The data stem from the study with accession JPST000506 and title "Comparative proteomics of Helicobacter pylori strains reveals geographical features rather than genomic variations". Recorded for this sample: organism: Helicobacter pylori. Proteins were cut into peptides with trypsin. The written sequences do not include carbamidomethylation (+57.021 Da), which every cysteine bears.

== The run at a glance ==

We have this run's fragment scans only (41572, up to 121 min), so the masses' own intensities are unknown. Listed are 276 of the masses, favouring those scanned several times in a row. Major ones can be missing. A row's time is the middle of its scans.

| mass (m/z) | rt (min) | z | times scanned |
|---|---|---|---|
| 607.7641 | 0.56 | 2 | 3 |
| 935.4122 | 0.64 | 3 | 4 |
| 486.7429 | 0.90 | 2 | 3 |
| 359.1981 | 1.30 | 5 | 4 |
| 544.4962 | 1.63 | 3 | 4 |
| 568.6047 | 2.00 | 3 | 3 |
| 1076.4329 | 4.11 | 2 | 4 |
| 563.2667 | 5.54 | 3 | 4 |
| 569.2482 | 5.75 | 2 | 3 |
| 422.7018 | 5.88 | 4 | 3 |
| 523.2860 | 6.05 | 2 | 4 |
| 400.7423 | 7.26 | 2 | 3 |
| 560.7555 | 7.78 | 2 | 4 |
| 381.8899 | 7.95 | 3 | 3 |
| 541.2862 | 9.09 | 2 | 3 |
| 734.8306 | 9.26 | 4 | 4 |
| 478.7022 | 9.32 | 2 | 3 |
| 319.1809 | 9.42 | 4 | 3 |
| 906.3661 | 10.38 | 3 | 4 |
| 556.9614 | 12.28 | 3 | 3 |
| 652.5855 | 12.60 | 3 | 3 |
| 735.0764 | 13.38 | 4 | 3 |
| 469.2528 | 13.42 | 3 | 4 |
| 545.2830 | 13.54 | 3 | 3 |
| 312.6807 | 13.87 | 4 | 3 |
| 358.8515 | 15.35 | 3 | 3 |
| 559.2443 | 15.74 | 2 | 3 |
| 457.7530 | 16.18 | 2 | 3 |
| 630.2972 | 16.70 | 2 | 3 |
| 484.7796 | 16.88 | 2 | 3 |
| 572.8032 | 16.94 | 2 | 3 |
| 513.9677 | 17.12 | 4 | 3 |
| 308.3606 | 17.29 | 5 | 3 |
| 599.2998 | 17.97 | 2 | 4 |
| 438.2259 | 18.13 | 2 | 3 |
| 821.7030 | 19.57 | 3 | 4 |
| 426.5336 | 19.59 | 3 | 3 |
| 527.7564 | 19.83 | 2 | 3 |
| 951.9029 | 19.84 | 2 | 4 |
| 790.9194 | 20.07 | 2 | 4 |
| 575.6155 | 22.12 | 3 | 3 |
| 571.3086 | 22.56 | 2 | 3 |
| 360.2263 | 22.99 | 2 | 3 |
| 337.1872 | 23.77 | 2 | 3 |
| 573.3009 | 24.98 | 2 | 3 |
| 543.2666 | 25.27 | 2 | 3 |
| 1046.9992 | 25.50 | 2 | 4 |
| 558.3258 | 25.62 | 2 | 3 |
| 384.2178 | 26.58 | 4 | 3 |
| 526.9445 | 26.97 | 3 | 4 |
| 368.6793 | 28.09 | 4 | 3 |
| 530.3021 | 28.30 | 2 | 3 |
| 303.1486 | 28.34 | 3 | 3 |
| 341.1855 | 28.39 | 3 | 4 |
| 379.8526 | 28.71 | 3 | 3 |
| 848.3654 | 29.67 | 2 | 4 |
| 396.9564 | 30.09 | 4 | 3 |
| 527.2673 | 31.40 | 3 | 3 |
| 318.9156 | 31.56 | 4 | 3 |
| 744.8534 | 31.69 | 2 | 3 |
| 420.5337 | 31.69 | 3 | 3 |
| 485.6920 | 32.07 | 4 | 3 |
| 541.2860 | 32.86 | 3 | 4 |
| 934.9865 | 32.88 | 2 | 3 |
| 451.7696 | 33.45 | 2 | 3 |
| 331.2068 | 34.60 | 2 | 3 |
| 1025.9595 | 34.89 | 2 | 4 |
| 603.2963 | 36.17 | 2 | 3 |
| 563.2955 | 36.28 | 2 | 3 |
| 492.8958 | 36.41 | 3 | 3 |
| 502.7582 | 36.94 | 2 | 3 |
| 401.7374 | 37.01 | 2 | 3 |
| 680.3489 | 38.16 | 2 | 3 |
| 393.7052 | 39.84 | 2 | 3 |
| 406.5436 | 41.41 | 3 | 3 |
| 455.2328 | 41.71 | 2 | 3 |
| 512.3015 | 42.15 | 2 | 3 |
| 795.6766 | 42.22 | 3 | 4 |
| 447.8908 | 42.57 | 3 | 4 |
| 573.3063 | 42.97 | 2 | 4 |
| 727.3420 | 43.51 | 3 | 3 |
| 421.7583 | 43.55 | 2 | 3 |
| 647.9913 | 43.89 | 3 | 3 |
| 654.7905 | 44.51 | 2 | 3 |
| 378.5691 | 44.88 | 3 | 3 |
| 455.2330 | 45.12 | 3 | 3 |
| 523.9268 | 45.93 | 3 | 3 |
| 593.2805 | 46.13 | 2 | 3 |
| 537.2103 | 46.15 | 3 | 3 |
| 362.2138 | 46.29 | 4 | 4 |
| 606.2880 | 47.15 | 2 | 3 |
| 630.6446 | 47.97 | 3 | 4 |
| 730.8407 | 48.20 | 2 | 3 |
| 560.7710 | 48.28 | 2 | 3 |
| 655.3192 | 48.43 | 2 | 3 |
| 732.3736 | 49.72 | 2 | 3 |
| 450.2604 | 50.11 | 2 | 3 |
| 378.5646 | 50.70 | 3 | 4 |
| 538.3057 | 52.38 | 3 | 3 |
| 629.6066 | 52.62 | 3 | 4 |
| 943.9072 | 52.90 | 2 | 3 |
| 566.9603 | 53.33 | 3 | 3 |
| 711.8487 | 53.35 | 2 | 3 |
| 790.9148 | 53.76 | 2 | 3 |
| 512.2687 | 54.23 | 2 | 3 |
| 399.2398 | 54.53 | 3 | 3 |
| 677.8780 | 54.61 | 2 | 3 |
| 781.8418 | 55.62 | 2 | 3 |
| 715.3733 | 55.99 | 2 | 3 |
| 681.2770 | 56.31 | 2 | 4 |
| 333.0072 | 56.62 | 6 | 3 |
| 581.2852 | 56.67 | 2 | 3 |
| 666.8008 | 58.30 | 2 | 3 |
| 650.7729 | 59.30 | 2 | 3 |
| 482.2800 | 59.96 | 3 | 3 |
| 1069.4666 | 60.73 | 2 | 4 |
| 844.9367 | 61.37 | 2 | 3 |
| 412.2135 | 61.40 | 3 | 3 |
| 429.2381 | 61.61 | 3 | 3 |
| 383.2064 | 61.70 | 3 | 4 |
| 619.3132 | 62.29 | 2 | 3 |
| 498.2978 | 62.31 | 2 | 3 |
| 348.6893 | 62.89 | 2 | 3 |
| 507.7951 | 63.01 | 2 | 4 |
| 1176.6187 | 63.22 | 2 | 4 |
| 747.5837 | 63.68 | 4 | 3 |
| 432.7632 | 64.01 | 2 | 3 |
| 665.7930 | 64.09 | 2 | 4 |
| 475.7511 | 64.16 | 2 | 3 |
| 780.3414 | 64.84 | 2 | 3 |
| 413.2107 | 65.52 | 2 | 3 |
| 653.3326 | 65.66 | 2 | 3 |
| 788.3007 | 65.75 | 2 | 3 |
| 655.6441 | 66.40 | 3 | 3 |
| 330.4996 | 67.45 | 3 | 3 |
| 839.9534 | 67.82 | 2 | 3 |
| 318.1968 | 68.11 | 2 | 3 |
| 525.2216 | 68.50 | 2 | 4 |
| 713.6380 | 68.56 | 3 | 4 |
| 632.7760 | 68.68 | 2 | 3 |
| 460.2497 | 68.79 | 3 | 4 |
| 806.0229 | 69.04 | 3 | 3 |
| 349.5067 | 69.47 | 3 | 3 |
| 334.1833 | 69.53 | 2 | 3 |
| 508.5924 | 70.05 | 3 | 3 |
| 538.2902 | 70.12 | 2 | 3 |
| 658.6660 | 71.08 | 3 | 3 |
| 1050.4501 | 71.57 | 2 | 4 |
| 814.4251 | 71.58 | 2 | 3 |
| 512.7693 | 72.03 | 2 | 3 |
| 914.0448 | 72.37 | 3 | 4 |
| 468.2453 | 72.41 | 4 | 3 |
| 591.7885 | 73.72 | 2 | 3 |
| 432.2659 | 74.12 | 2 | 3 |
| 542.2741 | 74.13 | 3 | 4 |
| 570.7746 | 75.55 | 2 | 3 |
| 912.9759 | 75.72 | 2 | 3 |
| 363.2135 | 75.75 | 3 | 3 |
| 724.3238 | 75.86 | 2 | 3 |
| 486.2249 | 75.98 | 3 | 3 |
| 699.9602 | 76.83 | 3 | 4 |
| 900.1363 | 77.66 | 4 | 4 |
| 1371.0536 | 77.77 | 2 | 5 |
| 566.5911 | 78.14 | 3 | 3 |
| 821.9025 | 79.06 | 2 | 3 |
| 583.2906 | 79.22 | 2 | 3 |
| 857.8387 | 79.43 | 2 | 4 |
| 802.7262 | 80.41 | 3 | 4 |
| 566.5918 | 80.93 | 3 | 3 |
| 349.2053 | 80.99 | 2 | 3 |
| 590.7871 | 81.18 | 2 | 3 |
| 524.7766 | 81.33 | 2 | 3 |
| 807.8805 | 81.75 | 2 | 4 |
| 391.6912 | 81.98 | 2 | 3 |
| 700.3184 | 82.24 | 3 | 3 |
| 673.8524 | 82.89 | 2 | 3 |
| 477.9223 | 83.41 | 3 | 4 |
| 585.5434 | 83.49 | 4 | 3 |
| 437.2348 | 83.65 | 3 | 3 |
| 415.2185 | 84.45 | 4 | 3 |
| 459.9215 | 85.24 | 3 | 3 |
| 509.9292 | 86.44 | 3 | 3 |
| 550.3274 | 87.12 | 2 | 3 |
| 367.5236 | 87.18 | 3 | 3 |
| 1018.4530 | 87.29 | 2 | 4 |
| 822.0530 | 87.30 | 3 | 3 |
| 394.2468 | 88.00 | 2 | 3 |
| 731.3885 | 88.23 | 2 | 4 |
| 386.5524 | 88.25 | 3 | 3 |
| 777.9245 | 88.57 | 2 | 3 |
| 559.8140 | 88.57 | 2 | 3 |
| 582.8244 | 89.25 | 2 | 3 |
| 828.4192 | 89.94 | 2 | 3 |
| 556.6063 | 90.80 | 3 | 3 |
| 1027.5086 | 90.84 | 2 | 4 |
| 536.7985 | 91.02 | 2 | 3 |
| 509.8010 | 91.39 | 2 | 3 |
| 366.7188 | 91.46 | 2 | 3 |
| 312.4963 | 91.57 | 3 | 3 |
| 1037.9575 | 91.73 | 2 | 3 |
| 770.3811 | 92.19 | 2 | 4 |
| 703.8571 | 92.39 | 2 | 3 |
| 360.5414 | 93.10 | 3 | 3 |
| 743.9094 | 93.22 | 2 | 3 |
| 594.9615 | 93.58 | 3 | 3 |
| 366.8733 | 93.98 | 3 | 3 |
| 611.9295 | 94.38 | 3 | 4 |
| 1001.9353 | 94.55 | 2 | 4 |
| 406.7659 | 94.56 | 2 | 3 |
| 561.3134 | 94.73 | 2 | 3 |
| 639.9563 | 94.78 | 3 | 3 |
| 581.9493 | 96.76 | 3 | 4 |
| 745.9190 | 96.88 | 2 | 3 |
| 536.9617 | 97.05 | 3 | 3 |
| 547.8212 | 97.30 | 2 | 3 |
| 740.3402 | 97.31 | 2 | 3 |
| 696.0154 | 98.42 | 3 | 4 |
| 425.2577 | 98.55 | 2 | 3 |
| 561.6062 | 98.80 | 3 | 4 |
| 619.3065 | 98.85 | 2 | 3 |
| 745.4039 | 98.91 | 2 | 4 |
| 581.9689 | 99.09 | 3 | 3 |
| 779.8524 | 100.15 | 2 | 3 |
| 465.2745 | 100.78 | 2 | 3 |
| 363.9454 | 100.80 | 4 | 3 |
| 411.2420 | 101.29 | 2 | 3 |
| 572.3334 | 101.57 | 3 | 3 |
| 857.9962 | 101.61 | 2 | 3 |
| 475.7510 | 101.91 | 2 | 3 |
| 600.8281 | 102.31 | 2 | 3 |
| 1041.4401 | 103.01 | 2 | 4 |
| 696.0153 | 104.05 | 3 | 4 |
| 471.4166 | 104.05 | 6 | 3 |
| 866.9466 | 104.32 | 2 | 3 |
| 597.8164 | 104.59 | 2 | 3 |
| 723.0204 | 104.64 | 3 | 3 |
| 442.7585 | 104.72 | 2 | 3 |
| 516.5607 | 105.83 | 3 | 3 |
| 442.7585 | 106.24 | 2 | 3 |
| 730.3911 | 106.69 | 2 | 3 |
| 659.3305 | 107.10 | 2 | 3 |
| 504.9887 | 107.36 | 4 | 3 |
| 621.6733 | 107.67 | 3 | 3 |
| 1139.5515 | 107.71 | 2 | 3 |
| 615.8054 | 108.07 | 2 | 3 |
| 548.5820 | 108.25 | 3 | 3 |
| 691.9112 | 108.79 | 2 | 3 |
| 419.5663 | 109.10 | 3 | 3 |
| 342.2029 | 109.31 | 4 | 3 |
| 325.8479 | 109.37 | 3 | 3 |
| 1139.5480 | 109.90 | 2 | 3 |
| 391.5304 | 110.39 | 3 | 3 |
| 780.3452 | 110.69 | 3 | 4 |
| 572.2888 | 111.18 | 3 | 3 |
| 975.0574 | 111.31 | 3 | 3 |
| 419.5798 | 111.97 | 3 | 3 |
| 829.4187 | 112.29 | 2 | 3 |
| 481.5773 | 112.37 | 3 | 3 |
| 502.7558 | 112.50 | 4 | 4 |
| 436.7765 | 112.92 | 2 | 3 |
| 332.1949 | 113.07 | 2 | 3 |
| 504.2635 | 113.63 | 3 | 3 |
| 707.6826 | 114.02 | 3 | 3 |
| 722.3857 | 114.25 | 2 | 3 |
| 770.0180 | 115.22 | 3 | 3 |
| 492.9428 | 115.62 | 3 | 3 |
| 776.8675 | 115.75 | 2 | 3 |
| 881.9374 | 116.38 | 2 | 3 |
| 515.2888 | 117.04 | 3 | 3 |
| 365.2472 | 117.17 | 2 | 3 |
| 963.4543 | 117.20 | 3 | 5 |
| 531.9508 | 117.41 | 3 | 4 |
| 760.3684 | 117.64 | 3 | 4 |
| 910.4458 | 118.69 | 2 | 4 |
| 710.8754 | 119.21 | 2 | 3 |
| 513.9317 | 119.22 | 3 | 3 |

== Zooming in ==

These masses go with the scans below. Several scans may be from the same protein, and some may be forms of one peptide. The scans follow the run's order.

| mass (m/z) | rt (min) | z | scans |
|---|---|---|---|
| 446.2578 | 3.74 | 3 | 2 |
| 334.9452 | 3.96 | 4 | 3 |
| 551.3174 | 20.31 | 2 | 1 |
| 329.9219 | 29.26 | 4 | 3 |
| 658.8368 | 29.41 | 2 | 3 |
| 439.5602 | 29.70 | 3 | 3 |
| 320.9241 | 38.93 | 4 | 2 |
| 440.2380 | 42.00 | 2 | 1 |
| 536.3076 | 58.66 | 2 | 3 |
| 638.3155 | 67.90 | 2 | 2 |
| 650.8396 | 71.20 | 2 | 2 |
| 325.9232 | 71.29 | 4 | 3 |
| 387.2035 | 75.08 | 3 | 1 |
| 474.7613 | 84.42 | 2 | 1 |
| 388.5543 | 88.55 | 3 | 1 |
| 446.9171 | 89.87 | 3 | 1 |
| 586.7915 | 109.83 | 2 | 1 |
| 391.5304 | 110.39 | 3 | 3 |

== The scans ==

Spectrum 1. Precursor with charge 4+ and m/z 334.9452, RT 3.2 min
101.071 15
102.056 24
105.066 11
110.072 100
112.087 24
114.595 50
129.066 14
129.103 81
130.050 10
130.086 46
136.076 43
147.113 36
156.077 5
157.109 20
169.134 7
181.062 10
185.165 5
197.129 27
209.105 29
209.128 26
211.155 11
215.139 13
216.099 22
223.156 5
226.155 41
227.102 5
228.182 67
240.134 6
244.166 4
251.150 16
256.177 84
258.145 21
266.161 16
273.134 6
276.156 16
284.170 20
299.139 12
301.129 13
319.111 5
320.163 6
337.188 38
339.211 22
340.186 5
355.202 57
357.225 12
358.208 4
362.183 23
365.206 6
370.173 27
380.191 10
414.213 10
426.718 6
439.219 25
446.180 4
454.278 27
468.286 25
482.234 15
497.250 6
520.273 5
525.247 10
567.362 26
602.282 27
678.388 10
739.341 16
Sequences that fit:
1. KPELSSQLVAHK (99%)
Source protein: Secreted protein involved in flagellar motility (BCM300_01130, A0A238GW57)
Fragment matches: imm. H (110.07); y1-H2O (129.10); b3 (355.20); y1-NH3 (130.09); b2 (226.16); b3-H2O (337.19); y1 (147.11); y4 (454.28); y5 (567.36); b2-NH3 (209.13); b4 (468.29); imm. E (102.06); y2 (284.17); y2-H2O (266.16); imm. Q (101.07); b2-NH3++ (105.07); y6-NH3 (678.39); internal PEL (340.19)
Further peaks fit a co-eluting peptide: RVTELHYYEK, charge 4, m/z 335.18; its peaks: b2 (256.18); y2 (276.16); b3 (357.23); y3 (439.22); y4 (602.28); y5 (739.34)

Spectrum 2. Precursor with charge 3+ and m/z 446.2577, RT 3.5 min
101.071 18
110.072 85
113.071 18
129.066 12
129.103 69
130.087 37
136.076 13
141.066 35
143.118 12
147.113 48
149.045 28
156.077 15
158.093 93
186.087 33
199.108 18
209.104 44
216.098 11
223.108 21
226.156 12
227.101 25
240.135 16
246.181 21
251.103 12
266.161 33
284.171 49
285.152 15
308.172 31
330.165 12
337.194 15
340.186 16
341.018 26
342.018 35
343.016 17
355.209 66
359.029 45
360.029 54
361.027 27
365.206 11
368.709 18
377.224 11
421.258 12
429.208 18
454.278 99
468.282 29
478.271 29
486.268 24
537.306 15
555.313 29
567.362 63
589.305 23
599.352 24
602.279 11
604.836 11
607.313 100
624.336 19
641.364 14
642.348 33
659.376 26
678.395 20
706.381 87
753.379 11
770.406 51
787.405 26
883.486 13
The same neutral mass as scan 1, in a different charge state and at about the same time. Shared peaks include scan 1's b2, b4, y1, y2, y4 and y5.
Sequences that fit:
1. KPELSSQLVAHK (99%)
Source protein: Secreted protein involved in flagellar motility (BCM300_01130, A0A238GW57)
Fragment matches: y4 (454.28); imm. H (110.07); y1-H2O (129.10); y3 (355.21); y5 (567.36); b7 (770.41); y2 (284.17); y1 (147.11); y1-NH3 (130.09); y2-H2O (266.16); b6 (642.35); internal VAH (308.17); b5 (555.31); b4 (468.28); y6-NH3 (678.40); b6-H2O (624.34); imm. Q (101.07); internal PEL (340.19); b5-H2O (537.31); b8 (883.49); b2 (226.16); internal LVAH (421.26); internal ELS (330.17); b7-NH3 (753.38); y11++ (604.84)

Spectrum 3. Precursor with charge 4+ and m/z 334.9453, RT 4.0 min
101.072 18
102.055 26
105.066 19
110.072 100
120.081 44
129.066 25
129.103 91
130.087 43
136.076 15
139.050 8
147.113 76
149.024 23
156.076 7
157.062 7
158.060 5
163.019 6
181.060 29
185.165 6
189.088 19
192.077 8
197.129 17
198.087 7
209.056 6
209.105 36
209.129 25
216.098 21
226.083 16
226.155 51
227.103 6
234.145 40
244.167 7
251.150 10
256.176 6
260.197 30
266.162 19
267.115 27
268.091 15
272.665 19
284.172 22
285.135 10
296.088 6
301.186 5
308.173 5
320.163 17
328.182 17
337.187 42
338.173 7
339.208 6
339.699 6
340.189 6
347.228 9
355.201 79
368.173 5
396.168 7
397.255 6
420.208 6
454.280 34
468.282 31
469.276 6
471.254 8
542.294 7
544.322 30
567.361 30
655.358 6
The same precursor as scan 1. Recurring here: scan 1's b2, b3, b4, y1, y2, y4 and y5.
Sequences that fit:
1. KPELSSQLVAHK (99%)
Source protein: Secreted protein involved in flagellar motility (BCM300_01130, A0A238GW57)
Fragment matches: imm. H (110.07); y1-H2O (129.10); b3 (355.20); y1 (147.11); b2 (226.16); y1-NH3 (130.09); b3-H2O (337.19); internal AH (209.11); y4 (454.28); b4 (468.28); y5 (567.36); imm. E (102.06); b2-NH3 (209.13); y2 (284.17); internal SQ (216.10); y2-H2O (266.16); b2-NH3++ (105.07); imm. Q (101.07); internal SQ-H2O (198.09); b3-NH3 (338.17); internal PEL (340.19); y6-NH3++ (339.70); internal PE (227.10); internal VAH (308.17)

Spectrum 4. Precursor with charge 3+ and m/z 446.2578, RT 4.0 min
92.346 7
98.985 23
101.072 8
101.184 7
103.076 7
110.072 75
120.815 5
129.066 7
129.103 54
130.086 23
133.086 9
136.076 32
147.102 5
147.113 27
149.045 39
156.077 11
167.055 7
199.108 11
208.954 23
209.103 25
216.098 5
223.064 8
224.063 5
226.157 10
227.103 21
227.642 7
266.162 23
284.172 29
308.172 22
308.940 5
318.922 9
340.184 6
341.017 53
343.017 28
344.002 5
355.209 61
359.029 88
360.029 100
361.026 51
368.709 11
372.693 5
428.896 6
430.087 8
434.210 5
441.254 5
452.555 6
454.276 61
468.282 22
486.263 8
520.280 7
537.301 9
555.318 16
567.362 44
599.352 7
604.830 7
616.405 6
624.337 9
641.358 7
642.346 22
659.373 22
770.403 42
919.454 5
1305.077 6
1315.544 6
The same neutral mass as scan 1, in a different charge state. Recurring here: that scan's b2, b4, y1, y2, y4 and y5.
Sequences that fit:
1. KPELSSQLVAHK (99%)
Source protein: Secreted protein involved in flagellar motility (BCM300_01130, A0A238GW57)
Fragment matches: imm. H (110.07); y3 (355.21); y4 (454.28); y1-H2O (129.10); y5 (567.36); b7 (770.40); y2 (284.17); y1 (147.11); y2-H2O (266.16); y1-NH3 (130.09); b6 (642.35); internal VAH (308.17); b4 (468.28); b5 (555.32); b2 (226.16); b5-H2O (537.30); b6-H2O (624.34); imm. Q (101.07); y11++ (604.83); y4++ (227.64); internal PEL (340.18)

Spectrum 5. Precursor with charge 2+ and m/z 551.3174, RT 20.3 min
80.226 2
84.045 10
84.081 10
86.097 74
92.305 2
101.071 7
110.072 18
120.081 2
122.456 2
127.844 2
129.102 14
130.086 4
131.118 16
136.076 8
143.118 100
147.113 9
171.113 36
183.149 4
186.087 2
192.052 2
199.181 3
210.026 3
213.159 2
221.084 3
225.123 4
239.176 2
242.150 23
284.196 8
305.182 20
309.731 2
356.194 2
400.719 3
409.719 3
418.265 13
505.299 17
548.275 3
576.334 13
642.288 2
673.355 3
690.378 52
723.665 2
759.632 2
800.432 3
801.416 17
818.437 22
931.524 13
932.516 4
Sequences that fit:
1. AVLQNASLGTK (99%)
Source protein: a variant or close relative of NAD(P)H-hydrate epimerase (nnrE, A0A7K1NZ85)
Fragment matches: a2 (143.12); imm. L/I (86.10); y7 (690.38); b2 (171.11); internal LQ (242.15); y8 (818.44); y3 (305.18); y8-NH3 (801.42); y5 (505.30); y1-H2O (129.10); y6 (576.33); y9 (931.52); y4 (418.27); imm. K-NH3 (84.08); imm. Q-NH3 (84.05); y1 (147.11); b3 (284.20); imm. Q (101.07); y1-NH3 (130.09); y8-H2O (800.43); y7-NH3 (673.36); y8-H2O++ (400.72); y8++ (409.72); internal VL (213.16); internal LQN (356.19); internal NA (186.09)

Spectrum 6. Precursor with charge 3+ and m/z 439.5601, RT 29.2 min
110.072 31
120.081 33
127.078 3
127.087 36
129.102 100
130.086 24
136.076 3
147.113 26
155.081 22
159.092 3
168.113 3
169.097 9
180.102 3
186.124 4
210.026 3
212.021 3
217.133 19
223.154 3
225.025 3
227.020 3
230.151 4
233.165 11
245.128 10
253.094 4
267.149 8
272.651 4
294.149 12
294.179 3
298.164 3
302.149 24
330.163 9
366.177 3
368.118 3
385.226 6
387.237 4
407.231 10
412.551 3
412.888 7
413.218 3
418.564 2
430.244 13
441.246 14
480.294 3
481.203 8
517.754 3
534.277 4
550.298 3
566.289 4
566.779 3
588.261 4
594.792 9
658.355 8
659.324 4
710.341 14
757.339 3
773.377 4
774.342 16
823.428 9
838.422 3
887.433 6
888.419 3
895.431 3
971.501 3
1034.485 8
Sequences that fit:
1. KGPFIDDHLM[+15.9949]K (99%)
Source protein: Small ribosomal subunit protein uS19 (rpsS, P56026)
Fragment matches: y1-H2O (129.10); imm. F (120.08); imm. H (110.07); y1 (147.11); internal GPF (302.15); y1-NH3 (130.09); y6 (774.34); b4 (430.24); y2 (294.15); y3 (407.23); b2-NH3 (169.10); y5++ (330.16); y10++ (594.79); y7-CH4SO (823.43); internal IDDH (481.20); y8 (1034.49); b6 (658.36); y7 (887.43); y9++ (566.29); y5 (659.32); b2 (186.12); b7 (773.38); y9-CH4SO++ (534.28); y2-CH4SO (230.15); y4++ (272.65); b4-NH3 (413.22); b2-H2O (168.11); internal DDH (368.12); y8++ (517.75); y5-CH4SO++ (298.16); internal DHL (366.18); y4-CH4SO (480.29)

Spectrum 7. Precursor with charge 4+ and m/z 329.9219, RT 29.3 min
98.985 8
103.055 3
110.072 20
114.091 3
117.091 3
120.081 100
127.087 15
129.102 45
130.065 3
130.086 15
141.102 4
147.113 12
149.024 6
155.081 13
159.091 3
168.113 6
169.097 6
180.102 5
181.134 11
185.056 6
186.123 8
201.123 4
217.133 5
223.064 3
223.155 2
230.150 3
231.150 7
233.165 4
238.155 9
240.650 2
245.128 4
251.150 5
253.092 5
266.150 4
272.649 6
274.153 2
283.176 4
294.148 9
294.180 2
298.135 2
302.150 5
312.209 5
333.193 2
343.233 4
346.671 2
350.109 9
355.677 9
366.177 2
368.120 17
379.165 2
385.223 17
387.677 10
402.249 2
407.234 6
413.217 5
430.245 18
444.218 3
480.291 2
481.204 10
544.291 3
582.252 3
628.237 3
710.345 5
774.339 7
Same neutral mass as scan 6, at another charge and at about the same time. Recurring here: scan 6's b2, b4, y1, y2, y3, y4++ and y6.
Sequences that fit:
1. KGPFIDDHLM[+15.9949]K (99%)
Source protein: Small ribosomal subunit protein uS19 (rpsS, P56026)
Fragment matches: imm. F (120.08); y1-H2O (129.10); imm. H (110.07); b4 (430.25); internal DDH (368.12); y1-NH3 (130.09); internal GP-CO (127.09); internal GP (155.08); y1 (147.11); y6++ (387.68); internal IDDH (481.20); y6-CH4SO++ (355.68); y2 (294.15); b2 (186.12); y6 (774.34); b2-H2O (168.11); b2-NH3 (169.10); y4++ (272.65); y3 (407.23); internal PF-CO (217.13); internal HL (251.15); internal DH (253.09); b4-NH3 (413.22); y6-CH4SO (710.35); internal GPF (302.15); b3 (283.18); b3-NH3 (266.15); internal PF (245.13); y3-CH4SO (343.23); y2-CH4SO (230.15); y4 (544.29); y7++ (444.22); y6-NH3++ (379.17); y4-CH4SO (480.29); y4-CH4SO++ (240.65); a4 (402.25); internal DHL (366.18); internal HL-CO (223.16)

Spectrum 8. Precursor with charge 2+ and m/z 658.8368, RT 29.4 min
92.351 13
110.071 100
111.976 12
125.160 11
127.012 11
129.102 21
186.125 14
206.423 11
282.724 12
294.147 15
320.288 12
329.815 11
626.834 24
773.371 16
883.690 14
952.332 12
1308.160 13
Same neutral mass as scan 6, in a different charge state and at about the same time. Shared peaks include that scan's b2, b7 and y2.
Sequences that fit:
1. KGPFIDDHLM[+15.9949]K (90%)
Source protein: Small ribosomal subunit protein uS19 (rpsS, P56026)
Fragment matches: imm. H (110.07); parent-CH4SO++ (626.83); y1-H2O (129.10); b7 (773.37); y2 (294.15); b2 (186.13)

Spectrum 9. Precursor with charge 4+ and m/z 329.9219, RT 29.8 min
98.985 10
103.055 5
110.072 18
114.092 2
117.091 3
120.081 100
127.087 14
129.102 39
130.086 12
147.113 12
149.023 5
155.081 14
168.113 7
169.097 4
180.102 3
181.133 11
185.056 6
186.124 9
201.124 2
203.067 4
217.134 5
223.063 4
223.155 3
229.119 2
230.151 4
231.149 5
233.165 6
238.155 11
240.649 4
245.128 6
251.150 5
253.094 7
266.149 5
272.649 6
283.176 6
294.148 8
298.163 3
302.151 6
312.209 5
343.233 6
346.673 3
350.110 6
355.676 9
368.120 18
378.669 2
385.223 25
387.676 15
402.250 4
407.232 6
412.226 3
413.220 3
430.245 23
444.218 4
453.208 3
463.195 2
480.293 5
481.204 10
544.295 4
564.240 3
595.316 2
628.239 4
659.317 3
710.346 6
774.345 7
Same precursor as scan 7. The peaks in common include scan 7's y1, y2, y3, y4, y4++, y6, y6++ and y7++.
Sequences that fit:
1. KGPFIDDHLM[+15.9949]K (99%)
Source protein: Small ribosomal subunit protein uS19 (rpsS, P56026)
Fragment matches: imm. F (120.08); y1-H2O (129.10); b4 (430.25); imm. H (110.07); internal DDH (368.12); y6++ (387.68); internal GP (155.08); internal GP-CO (127.09); y1 (147.11); y1-NH3 (130.09); internal IDDH (481.20); b2 (186.12); y6-CH4SO++ (355.68); y2 (294.15); y6 (774.35); b2-H2O (168.11); internal DH (253.09); y4++ (272.65); y3 (407.23); y6-CH4SO (710.35); b3 (283.18); internal PF (245.13); internal GPF (302.15); y3-CH4SO (343.23); internal HL (251.15); y4-CH4SO (480.29); internal PF-CO (217.13); b3-NH3 (266.15); b2-NH3 (169.10); y4 (544.30); y2-CH4SO (230.15); y4-CH4SO++ (240.65); y7++ (444.22); a4 (402.25); y5 (659.32); b4-NH3 (413.22); internal HL-CO (223.16); y6-H2O++ (378.67); y5-CH4SO (595.32); internal ID-CO (201.12); internal ID (229.12)

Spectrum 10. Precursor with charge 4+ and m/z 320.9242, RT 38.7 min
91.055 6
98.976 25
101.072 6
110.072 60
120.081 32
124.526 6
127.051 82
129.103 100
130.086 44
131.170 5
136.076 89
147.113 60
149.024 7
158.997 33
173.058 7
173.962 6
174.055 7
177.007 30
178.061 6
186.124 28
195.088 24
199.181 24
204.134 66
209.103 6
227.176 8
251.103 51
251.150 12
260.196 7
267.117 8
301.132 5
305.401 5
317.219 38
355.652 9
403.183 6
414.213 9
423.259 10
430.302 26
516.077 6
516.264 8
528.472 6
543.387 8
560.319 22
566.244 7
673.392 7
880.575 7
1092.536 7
Sequences that fit:
1. GDYGHAHILLGK (99%)
Source protein: a variant or close relative of NAD(P)H-hydrate epimerase (nnrE, A0A7K1NZ85)
Fragment matches: y1-H2O (129.10); imm. Y (136.08); y2 (204.13); y1 (147.11); imm. H (110.07); y1-NH3 (130.09); y3 (317.22); y2-H2O (186.12); y4 (430.30); y5 (543.39); b2 (173.06); internal GHAH (403.18)

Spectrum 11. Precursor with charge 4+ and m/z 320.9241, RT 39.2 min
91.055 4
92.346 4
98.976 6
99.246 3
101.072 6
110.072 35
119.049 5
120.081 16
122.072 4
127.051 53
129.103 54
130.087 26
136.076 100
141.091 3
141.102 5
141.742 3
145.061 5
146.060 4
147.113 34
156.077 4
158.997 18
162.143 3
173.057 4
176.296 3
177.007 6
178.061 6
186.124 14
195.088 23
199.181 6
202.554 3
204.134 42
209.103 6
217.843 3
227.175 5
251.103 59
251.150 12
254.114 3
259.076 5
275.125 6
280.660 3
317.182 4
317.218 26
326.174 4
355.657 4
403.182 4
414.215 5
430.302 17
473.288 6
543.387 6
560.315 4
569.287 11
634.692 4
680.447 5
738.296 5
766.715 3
The same precursor as scan 10. The peaks in common include that scan's b2, y1, y2, y3, y4 and y5.
Sequences that fit:
1. GDYGHAHILLGK (99%)
Source protein: a variant or close relative of NAD(P)H-hydrate epimerase (nnrE, A0A7K1NZ85)
Fragment matches: imm. Y (136.08); y1-H2O (129.10); y2 (204.13); imm. H (110.07); y1 (147.11); y3 (317.22); y1-NH3 (130.09); internal GH (195.09); y4 (430.30); y2-H2O (186.12); internal HI (251.15); internal HA (209.10); y9++ (473.29); y5 (543.39); internal IL-CO (199.18); b7 (738.30); a2 (145.06); internal IL (227.18); y6 (680.45); internal GHAH (403.18); b2 (173.06)

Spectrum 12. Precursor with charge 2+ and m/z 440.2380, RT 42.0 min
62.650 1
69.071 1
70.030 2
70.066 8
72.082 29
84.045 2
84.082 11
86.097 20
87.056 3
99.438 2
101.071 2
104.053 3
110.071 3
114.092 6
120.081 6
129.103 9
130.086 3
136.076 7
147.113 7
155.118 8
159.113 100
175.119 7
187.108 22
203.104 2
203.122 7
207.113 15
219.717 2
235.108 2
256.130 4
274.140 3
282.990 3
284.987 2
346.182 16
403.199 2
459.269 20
Sequences that fit:
1. SVSFIGNR (98%)
Source protein: Riboflavin biosynthesis protein (B0X64_08320, A0A2A6VZG1)
Fragment matches: a2 (159.11); imm. V (72.08); b2 (187.11); y4 (459.27); imm. L/I (86.10); y3 (346.18); internal SF-CO (207.11); y1 (175.12); imm. F (120.08); b3-H2O (256.13); b3 (274.14); imm. N (87.06); internal SF (235.11); b4-H2O (403.20)

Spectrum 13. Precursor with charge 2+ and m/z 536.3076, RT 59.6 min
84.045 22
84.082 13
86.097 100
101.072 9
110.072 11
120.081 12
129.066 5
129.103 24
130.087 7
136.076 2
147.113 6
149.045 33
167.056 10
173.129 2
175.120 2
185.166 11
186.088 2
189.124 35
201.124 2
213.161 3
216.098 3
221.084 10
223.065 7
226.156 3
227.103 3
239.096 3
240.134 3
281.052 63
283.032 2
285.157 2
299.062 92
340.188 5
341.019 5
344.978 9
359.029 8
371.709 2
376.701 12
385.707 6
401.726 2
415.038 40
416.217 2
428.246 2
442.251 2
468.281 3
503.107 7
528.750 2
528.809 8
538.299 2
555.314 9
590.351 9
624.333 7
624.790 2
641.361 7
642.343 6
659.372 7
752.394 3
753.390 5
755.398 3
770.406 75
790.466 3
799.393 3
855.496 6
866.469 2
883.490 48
Against scan 2, this peptide measures about 265.15 Da lighter. Shared peaks include scan 2's b2, b4, b5, b6, b7 and b8. Moved by the same mass: scan 2's y4 to 189.12 (y2 here).
Sequences that fit:
1. KPELSSQLVA (99%)
Source protein: Secreted protein involved in flagellar motility (BCM300_01130, A0A238GW57)
Fragment matches: imm. L/I (86.10); b7 (770.41); b8 (883.49); y2 (189.12); imm. E-H2O (84.05); imm. K-NH3 (84.08); b7-H2O++ (376.70); imm. Q (101.07); b5 (555.31); b6-H2O (624.33); a8 (855.50); b6 (642.34); b7++ (385.71); internal PEL (340.19); b4 (468.28); b2 (226.16); b7-H2O (752.39); internal LSSQ (416.22); b8++ (442.25); b8-NH3 (866.47)

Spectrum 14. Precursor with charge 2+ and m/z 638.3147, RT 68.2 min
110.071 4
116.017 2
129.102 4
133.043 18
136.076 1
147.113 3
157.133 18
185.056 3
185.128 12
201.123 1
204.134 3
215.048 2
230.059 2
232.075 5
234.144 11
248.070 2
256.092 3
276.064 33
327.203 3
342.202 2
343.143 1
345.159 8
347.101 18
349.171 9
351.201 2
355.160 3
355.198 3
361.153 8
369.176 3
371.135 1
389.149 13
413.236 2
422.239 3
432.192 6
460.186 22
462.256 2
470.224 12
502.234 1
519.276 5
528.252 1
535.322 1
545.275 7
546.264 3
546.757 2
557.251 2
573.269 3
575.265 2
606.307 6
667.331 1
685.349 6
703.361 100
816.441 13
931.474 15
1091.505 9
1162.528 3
Sequences that fit:
1. IACDIPSGIDSK (99%)
Source protein: NAD(P)H-hydrate epimerase (nnrE, A0A7K1NZ85)
Fragment matches: y7 (703.36); internal CD (276.06); b4 (460.19); internal ACD (347.10); imm. C(cam) (133.04); a2 (157.13); y9 (931.47); internal CDI (389.15); y8 (816.44); internal PSGID (470.22); b2 (185.13); y2 (234.14); y3 (349.17); y10 (1091.51); b3 (345.16); a5 (545.28); y6 (606.31); a4 (432.19); y7-H2O (685.35); internal AC (232.08); y5 (519.28); y1-H2O (129.10); y1 (147.11); internal IPSG (355.20); y11 (1162.53); b5 (573.27); y4 (462.26); internal CD-CO (248.07)

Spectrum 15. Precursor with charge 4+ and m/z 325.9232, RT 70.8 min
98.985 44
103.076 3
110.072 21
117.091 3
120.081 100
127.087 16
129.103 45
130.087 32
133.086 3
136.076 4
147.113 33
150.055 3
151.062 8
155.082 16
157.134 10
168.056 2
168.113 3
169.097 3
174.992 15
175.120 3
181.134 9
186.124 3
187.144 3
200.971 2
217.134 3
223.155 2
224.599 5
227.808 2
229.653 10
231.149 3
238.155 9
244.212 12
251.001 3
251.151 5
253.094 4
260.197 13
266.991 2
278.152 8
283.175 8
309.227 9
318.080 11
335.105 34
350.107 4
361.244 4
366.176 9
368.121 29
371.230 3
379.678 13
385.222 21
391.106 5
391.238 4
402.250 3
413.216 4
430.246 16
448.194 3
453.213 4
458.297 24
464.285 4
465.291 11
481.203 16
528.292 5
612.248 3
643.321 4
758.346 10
Compared with scan 6, this peptide measures about 15.99 Da lighter. Shared peaks include that scan's b2, b4 and y1. Moved by the same mass: scan 6's y2 to 278.15, y3 to 391.24, y5 to 643.32, y6 to 758.35.
Sequences that fit:
1. KGPFIDDHLMK (99%)
Source protein: Small ribosomal subunit protein uS19 (rpsS, P56026)
Fragment matches: imm. F (120.08); y1-H2O (129.10); y1 (147.11); y1-NH3 (130.09); internal DDH (368.12); imm. H (110.07); b4 (430.25); internal IDDH (481.20); y6++ (379.68); y6 (758.35); internal DHL (366.18); y2 (278.15); b3 (283.18); y4 (528.29); y3 (391.24); y5 (643.32); b4-NH3 (413.22); a4 (402.25); b2-NH3 (169.10); b2 (186.12); b2-H2O (168.11); b3-H2O++ (133.09)

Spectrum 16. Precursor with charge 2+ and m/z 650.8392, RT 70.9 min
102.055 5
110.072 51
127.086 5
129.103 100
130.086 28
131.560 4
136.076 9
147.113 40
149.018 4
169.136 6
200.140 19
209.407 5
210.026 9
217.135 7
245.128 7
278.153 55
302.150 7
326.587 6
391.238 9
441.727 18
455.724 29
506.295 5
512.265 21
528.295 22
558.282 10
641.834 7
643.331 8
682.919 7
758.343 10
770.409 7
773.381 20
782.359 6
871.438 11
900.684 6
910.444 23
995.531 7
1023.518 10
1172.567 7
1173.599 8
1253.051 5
The same neutral mass as scan 15, at another charge and at about the same time. The peaks in common include that scan's y1, y2, y3, y4, y5 and y6.
Sequences that fit:
1. KGPFIDDHLMK (99%)
Source protein: Small ribosomal subunit protein uS19 (rpsS, P56026)
Fragment matches: y1-H2O (129.10); y2 (278.15); imm. H (110.07); y1 (147.11); b8++ (455.72); y1-NH3 (130.09); b8 (910.44); y4 (528.30); b9++ (512.27); b7 (773.38); y7 (871.44); y9++ (558.28); b9 (1023.52); y6 (758.34); y3 (391.24); y5 (643.33); y10 (1172.57); a9 (995.53); internal PF (245.13); internal GPF (302.15); parent-H2O++ (641.83); internal PF-CO (217.14)

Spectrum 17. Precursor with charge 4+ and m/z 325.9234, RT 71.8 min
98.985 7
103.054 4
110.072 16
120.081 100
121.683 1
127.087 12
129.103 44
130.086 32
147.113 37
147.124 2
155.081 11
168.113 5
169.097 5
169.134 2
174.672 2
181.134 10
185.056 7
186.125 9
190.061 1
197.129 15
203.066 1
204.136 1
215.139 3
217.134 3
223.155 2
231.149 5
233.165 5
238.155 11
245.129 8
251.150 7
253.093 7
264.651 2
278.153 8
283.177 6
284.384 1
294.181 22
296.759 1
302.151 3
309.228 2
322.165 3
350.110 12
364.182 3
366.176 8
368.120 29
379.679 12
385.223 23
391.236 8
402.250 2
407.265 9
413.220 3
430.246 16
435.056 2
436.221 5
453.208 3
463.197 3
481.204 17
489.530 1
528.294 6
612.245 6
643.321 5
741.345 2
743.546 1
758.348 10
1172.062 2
The same neutral mass as scan 16, at another charge. Recurring here: that scan's y1, y2, y3, y4, y5 and y6.
Sequences that fit:
1. KGPFIDDHLMK (99%)
Source protein: Small ribosomal subunit protein uS19 (rpsS, P56026)
Fragment matches: imm. F (120.08); y1-H2O (129.10); y1 (147.11); y1-NH3 (130.09); internal DDH (368.12); internal IDDH (481.20); imm. H (110.07); b4 (430.25); internal GP-CO (127.09); y6++ (379.68); internal GP (155.08); y6 (758.35); b2 (186.13); internal DHL (366.18); internal PF (245.13); y2 (278.15); y3 (391.24); internal HL (251.15); internal DH (253.09); b3 (283.18); y4 (528.29); y5 (643.32); y7++ (436.22); b2-H2O (168.11); b2-NH3 (169.10); internal PF-CO (217.13); y5++ (322.17); b4-NH3 (413.22); internal GPF (302.15); a4 (402.25); internal HL-CO (223.16); y4++ (264.65)

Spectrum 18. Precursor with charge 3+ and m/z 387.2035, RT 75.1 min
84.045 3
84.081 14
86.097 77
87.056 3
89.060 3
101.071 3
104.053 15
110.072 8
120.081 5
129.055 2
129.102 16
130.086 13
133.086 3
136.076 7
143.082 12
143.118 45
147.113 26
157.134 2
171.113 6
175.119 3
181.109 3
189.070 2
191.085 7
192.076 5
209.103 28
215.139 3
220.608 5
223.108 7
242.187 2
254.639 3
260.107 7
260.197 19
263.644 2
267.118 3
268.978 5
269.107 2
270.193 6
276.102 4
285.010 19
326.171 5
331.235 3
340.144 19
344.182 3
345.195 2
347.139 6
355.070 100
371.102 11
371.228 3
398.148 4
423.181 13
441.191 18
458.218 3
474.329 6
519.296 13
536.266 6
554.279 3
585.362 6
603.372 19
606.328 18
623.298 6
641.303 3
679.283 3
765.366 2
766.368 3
Sequences that fit:
1. AHMTISMGAIK (99%)
Source protein: a variant or close relative of NAD(P)H-hydrate epimerase (nnrE, A0A7K1NZ85)
Fragment matches: imm. L/I (86.10); b2 (209.10); y1 (147.11); y2 (260.20); b3 (340.14); b4 (441.19); y6 (606.33); y1-H2O (129.10); imm. M (104.05); imm. K-NH3 (84.08); y1-NH3 (130.09); y5 (519.30); b4-H2O (423.18); imm. H (110.07); internal MGA (260.11); internal SMGA (347.14); b5-H2O (536.27); b6-H2O (623.30); internal SMG (276.10); b5 (554.28); b6 (641.30); a2 (181.11); internal TI (215.14); y3 (331.24); y4-NH3 (371.23); internal MG (189.07); internal HM (269.11); y2-H2O (242.19)

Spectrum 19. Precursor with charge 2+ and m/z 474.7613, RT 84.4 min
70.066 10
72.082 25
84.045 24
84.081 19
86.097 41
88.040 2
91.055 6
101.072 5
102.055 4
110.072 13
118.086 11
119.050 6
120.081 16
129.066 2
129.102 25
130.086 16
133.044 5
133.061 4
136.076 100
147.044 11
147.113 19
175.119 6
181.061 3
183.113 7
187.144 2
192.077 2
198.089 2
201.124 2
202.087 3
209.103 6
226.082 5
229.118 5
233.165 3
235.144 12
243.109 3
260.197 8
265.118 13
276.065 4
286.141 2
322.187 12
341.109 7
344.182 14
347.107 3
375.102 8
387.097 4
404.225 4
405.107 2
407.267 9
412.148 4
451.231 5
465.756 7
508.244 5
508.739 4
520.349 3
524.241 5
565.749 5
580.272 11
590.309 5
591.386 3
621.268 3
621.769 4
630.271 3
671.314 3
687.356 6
Sequences that fit:
1. QNDALFLK (99%)
Source protein: Riboflavin biosynthesis protein (B0X64_08320, A0A2A6VZG1)
Fragment matches: imm. L/I (86.10); y1-H2O (129.10); imm. Q-NH3 (84.05); imm. K-NH3 (84.08); y1 (147.11); imm. F (120.08); y1-NH3 (130.09); y3 (407.27); y2 (260.20); b3-NH3 (341.11); parent-H2O++ (465.76); b2-NH3 (226.08); a1 (101.07); b5-H2O (524.24); b4-NH3 (412.15); y4 (520.35); b6-H2O (671.31); b2 (243.11); y5 (591.39); imm. D (88.04)

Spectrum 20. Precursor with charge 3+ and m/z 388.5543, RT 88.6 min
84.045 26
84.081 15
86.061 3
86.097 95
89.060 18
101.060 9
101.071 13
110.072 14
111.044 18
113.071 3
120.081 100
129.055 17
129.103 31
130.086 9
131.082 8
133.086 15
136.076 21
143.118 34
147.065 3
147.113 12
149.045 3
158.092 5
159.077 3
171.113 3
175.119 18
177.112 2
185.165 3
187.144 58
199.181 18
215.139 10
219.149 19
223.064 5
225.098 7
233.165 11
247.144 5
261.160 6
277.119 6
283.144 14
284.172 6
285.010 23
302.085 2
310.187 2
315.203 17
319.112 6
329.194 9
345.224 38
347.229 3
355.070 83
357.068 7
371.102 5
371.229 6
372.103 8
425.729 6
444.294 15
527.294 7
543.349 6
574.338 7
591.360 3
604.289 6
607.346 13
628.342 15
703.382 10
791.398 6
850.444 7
Sequences that fit:
1. TLVFEMKPAK (99%)
Source protein: NAD(P)H-hydrate epimerase (nnrE, A0A7K1NZ85)
Fragment matches: imm. F (120.08); imm. L/I (86.10); a2 (187.14); y1-H2O (129.10); imm. E-H2O (84.05); y3 (315.20); imm. K-NH3 (84.08); y1 (147.11); y6 (703.38); b2 (215.14); y1-NH3 (130.09); y5 (574.34); y7 (850.44); y7++ (425.73)

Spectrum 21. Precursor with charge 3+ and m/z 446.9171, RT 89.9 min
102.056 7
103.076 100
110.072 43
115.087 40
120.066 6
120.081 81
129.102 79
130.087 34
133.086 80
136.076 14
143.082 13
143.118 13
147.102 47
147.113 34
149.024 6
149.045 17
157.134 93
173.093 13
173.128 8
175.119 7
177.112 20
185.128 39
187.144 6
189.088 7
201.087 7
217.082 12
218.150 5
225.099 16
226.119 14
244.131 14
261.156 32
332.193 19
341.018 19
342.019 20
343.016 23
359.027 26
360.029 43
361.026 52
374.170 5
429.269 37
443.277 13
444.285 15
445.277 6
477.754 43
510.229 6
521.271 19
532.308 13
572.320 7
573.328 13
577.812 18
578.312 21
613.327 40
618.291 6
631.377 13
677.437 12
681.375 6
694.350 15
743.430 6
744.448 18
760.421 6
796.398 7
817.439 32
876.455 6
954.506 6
Sequences that fit:
1. LALSHGDLSLANK (99%)
Source protein: Riboflavin biosynthesis protein (B0X64_08320, A0A2A6VZG1)
Fragment matches: a2 (157.13); y1-H2O (129.10); y9++ (477.75); imm. H (110.07); y12++ (613.33); b2 (185.13); y1-NH3 (130.09); y1 (147.11); y8 (817.44); y2 (261.16); y11++ isotope (578.31); y10++ (521.27); y3 (332.19); y11++ (577.81); b7 (694.35); y2-NH3 (244.13); y5 (532.31); y9 (954.51); b9-H2O (876.46); y7 (760.42); y4 (445.28)

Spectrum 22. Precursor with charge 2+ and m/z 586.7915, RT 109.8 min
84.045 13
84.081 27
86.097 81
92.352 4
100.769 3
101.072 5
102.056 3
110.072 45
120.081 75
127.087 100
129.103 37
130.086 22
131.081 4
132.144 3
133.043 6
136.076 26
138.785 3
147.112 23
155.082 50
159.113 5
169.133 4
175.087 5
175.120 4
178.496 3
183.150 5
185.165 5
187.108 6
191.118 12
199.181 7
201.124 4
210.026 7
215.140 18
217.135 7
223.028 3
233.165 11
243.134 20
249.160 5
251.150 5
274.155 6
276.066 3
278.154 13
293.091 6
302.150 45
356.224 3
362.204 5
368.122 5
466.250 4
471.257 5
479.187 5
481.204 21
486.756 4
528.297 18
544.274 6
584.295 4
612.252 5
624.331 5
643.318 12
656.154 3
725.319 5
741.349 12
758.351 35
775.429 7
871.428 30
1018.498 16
Compared with scan 15, this peptide measures about 128.10 Da lighter. The peaks in common include that scan's y1, y2, y4, y5 and y6. Moved by the same mass: that scan's b3 to 155.08 (b2 here), b4 to 302.15 (b3 here).
Sequences that fit:
1. GPFIDDHLMK (99%)
Source protein: Small ribosomal subunit protein uS19 (rpsS, P56026)
Fragment matches: a2 (127.09); imm. L/I (86.10); imm. F (120.08); b2 (155.08); imm. H (110.07); b3 (302.15); y1-H2O (129.10); y6 (758.35); y7 (871.43); imm. K-NH3 (84.08); y1 (147.11); y1-NH3 (130.09); internal IDDH (481.20); y4 (528.30); y8 (1018.50); y2 (278.15); y5 (643.32); a3 (274.16); internal DDH (368.12); internal HL (251.15)

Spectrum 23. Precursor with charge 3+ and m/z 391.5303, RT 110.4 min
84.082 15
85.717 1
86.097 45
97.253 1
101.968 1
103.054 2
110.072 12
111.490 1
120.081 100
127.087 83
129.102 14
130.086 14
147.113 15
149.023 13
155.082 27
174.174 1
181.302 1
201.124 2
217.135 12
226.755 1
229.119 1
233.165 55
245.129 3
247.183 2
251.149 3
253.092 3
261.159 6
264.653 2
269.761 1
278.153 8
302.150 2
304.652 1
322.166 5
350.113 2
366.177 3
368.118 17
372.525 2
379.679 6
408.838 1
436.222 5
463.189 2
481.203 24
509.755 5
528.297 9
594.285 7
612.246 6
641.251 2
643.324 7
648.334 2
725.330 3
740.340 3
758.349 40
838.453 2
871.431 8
Same neutral mass as scan 22, in a different charge state. The peaks in common include that scan's b2, b3, y1, y2, y4, y5, y6 and y7.
Sequences that fit:
1. GPFIDDHLMK (99%)
Source protein: Small ribosomal subunit protein uS19 (rpsS, P56026)
Fragment matches: imm. F (120.08); a2 (127.09); internal FI-CO (233.17); imm. L/I (86.10); y6 (758.35); b2 (155.08); internal IDDH (481.20); internal DDH (368.12); y1 (147.11); imm. K-NH3 (84.08); y1-NH3 (130.09); y1-H2O (129.10); imm. H (110.07); internal PF-CO (217.14); y4 (528.30); y7 (871.43); y2 (278.15); y5 (643.32); internal FI (261.16); y6++ (379.68); y8++ (509.76); y7++ (436.22); y5++ (322.17); internal DHL (366.18); internal DH (253.09); internal PF (245.13); internal PFIDDH (725.33); y6-H2O (740.34); internal HL (251.15); b3 (302.15); y9+++ (372.53); y4++ (264.65); internal ID-CO (201.12); internal ID (229.12)

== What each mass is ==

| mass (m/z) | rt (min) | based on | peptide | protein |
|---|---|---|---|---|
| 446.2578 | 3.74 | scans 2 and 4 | KPELSSQLVAHK | Secreted protein involved in flagellar motility (A0A238GW57) |
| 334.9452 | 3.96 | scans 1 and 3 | KPELSSQLVAHK | Secreted protein involved in flagellar motility (A0A238GW57) |
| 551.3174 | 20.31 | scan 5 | AVLQNASLGTK | a variant or close relative of nnrE |
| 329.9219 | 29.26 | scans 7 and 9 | KGPFIDDHLM[+15.9949]K | rpsS |
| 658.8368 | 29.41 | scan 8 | KGPFIDDHLM[+15.9949]K | rpsS |
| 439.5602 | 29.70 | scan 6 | KGPFIDDHLM[+15.9949]K | rpsS |
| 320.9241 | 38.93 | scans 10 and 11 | GDYGHAHILLGK | a variant or close relative of nnrE |
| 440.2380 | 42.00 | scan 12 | SVSFIGNR | Riboflavin biosynthesis protein (A0A2A6VZG1) |
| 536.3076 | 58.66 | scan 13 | KPELSSQLVA | Secreted protein involved in flagellar motility (A0A238GW57) |
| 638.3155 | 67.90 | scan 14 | IACDIPSGIDSK | nnrE |
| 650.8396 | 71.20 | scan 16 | KGPFIDDHLMK | rpsS |
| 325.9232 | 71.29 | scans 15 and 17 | KGPFIDDHLMK | rpsS |
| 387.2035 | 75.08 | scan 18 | AHMTISMGAIK | a variant or close relative of nnrE |
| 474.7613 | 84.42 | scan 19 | QNDALFLK | Riboflavin biosynthesis protein (A0A2A6VZG1) |
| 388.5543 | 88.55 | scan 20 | TLVFEMKPAK | nnrE |
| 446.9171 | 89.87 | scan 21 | LALSHGDLSLANK | Riboflavin biosynthesis protein (A0A2A6VZG1) |
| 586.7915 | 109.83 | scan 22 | GPFIDDHLMK | rpsS |
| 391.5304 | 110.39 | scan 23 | GPFIDDHLMK | rpsS |

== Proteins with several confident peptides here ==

- Scans 1, 2, 3, 4 and 13: 2 peptides of Secreted protein involved in flagellar motility (BCM300_01130, A0A238GW57). These scans cover residues 48-59 of its 180 residues.
- Scans 5, 10, 11, 14, 18 and 20: 5 peptides of NAD(P)H-hydrate epimerase (nnrE, A0A7K1NZ85) or of its close relatives.
- Scans 6, 7, 8, 9, 15, 16, 17, 22 and 23: 2 peptides of Small ribosomal subunit protein uS19 (rpsS, P56026). These scans cover residues 7-17 of its 93 residues.
- Scans 12, 19 and 21: 3 peptides of Riboflavin biosynthesis protein (B0X64_08320, A0A2A6VZG1). These scans cover residues 111-118, 144-156 and 212-219 of its 280 residues.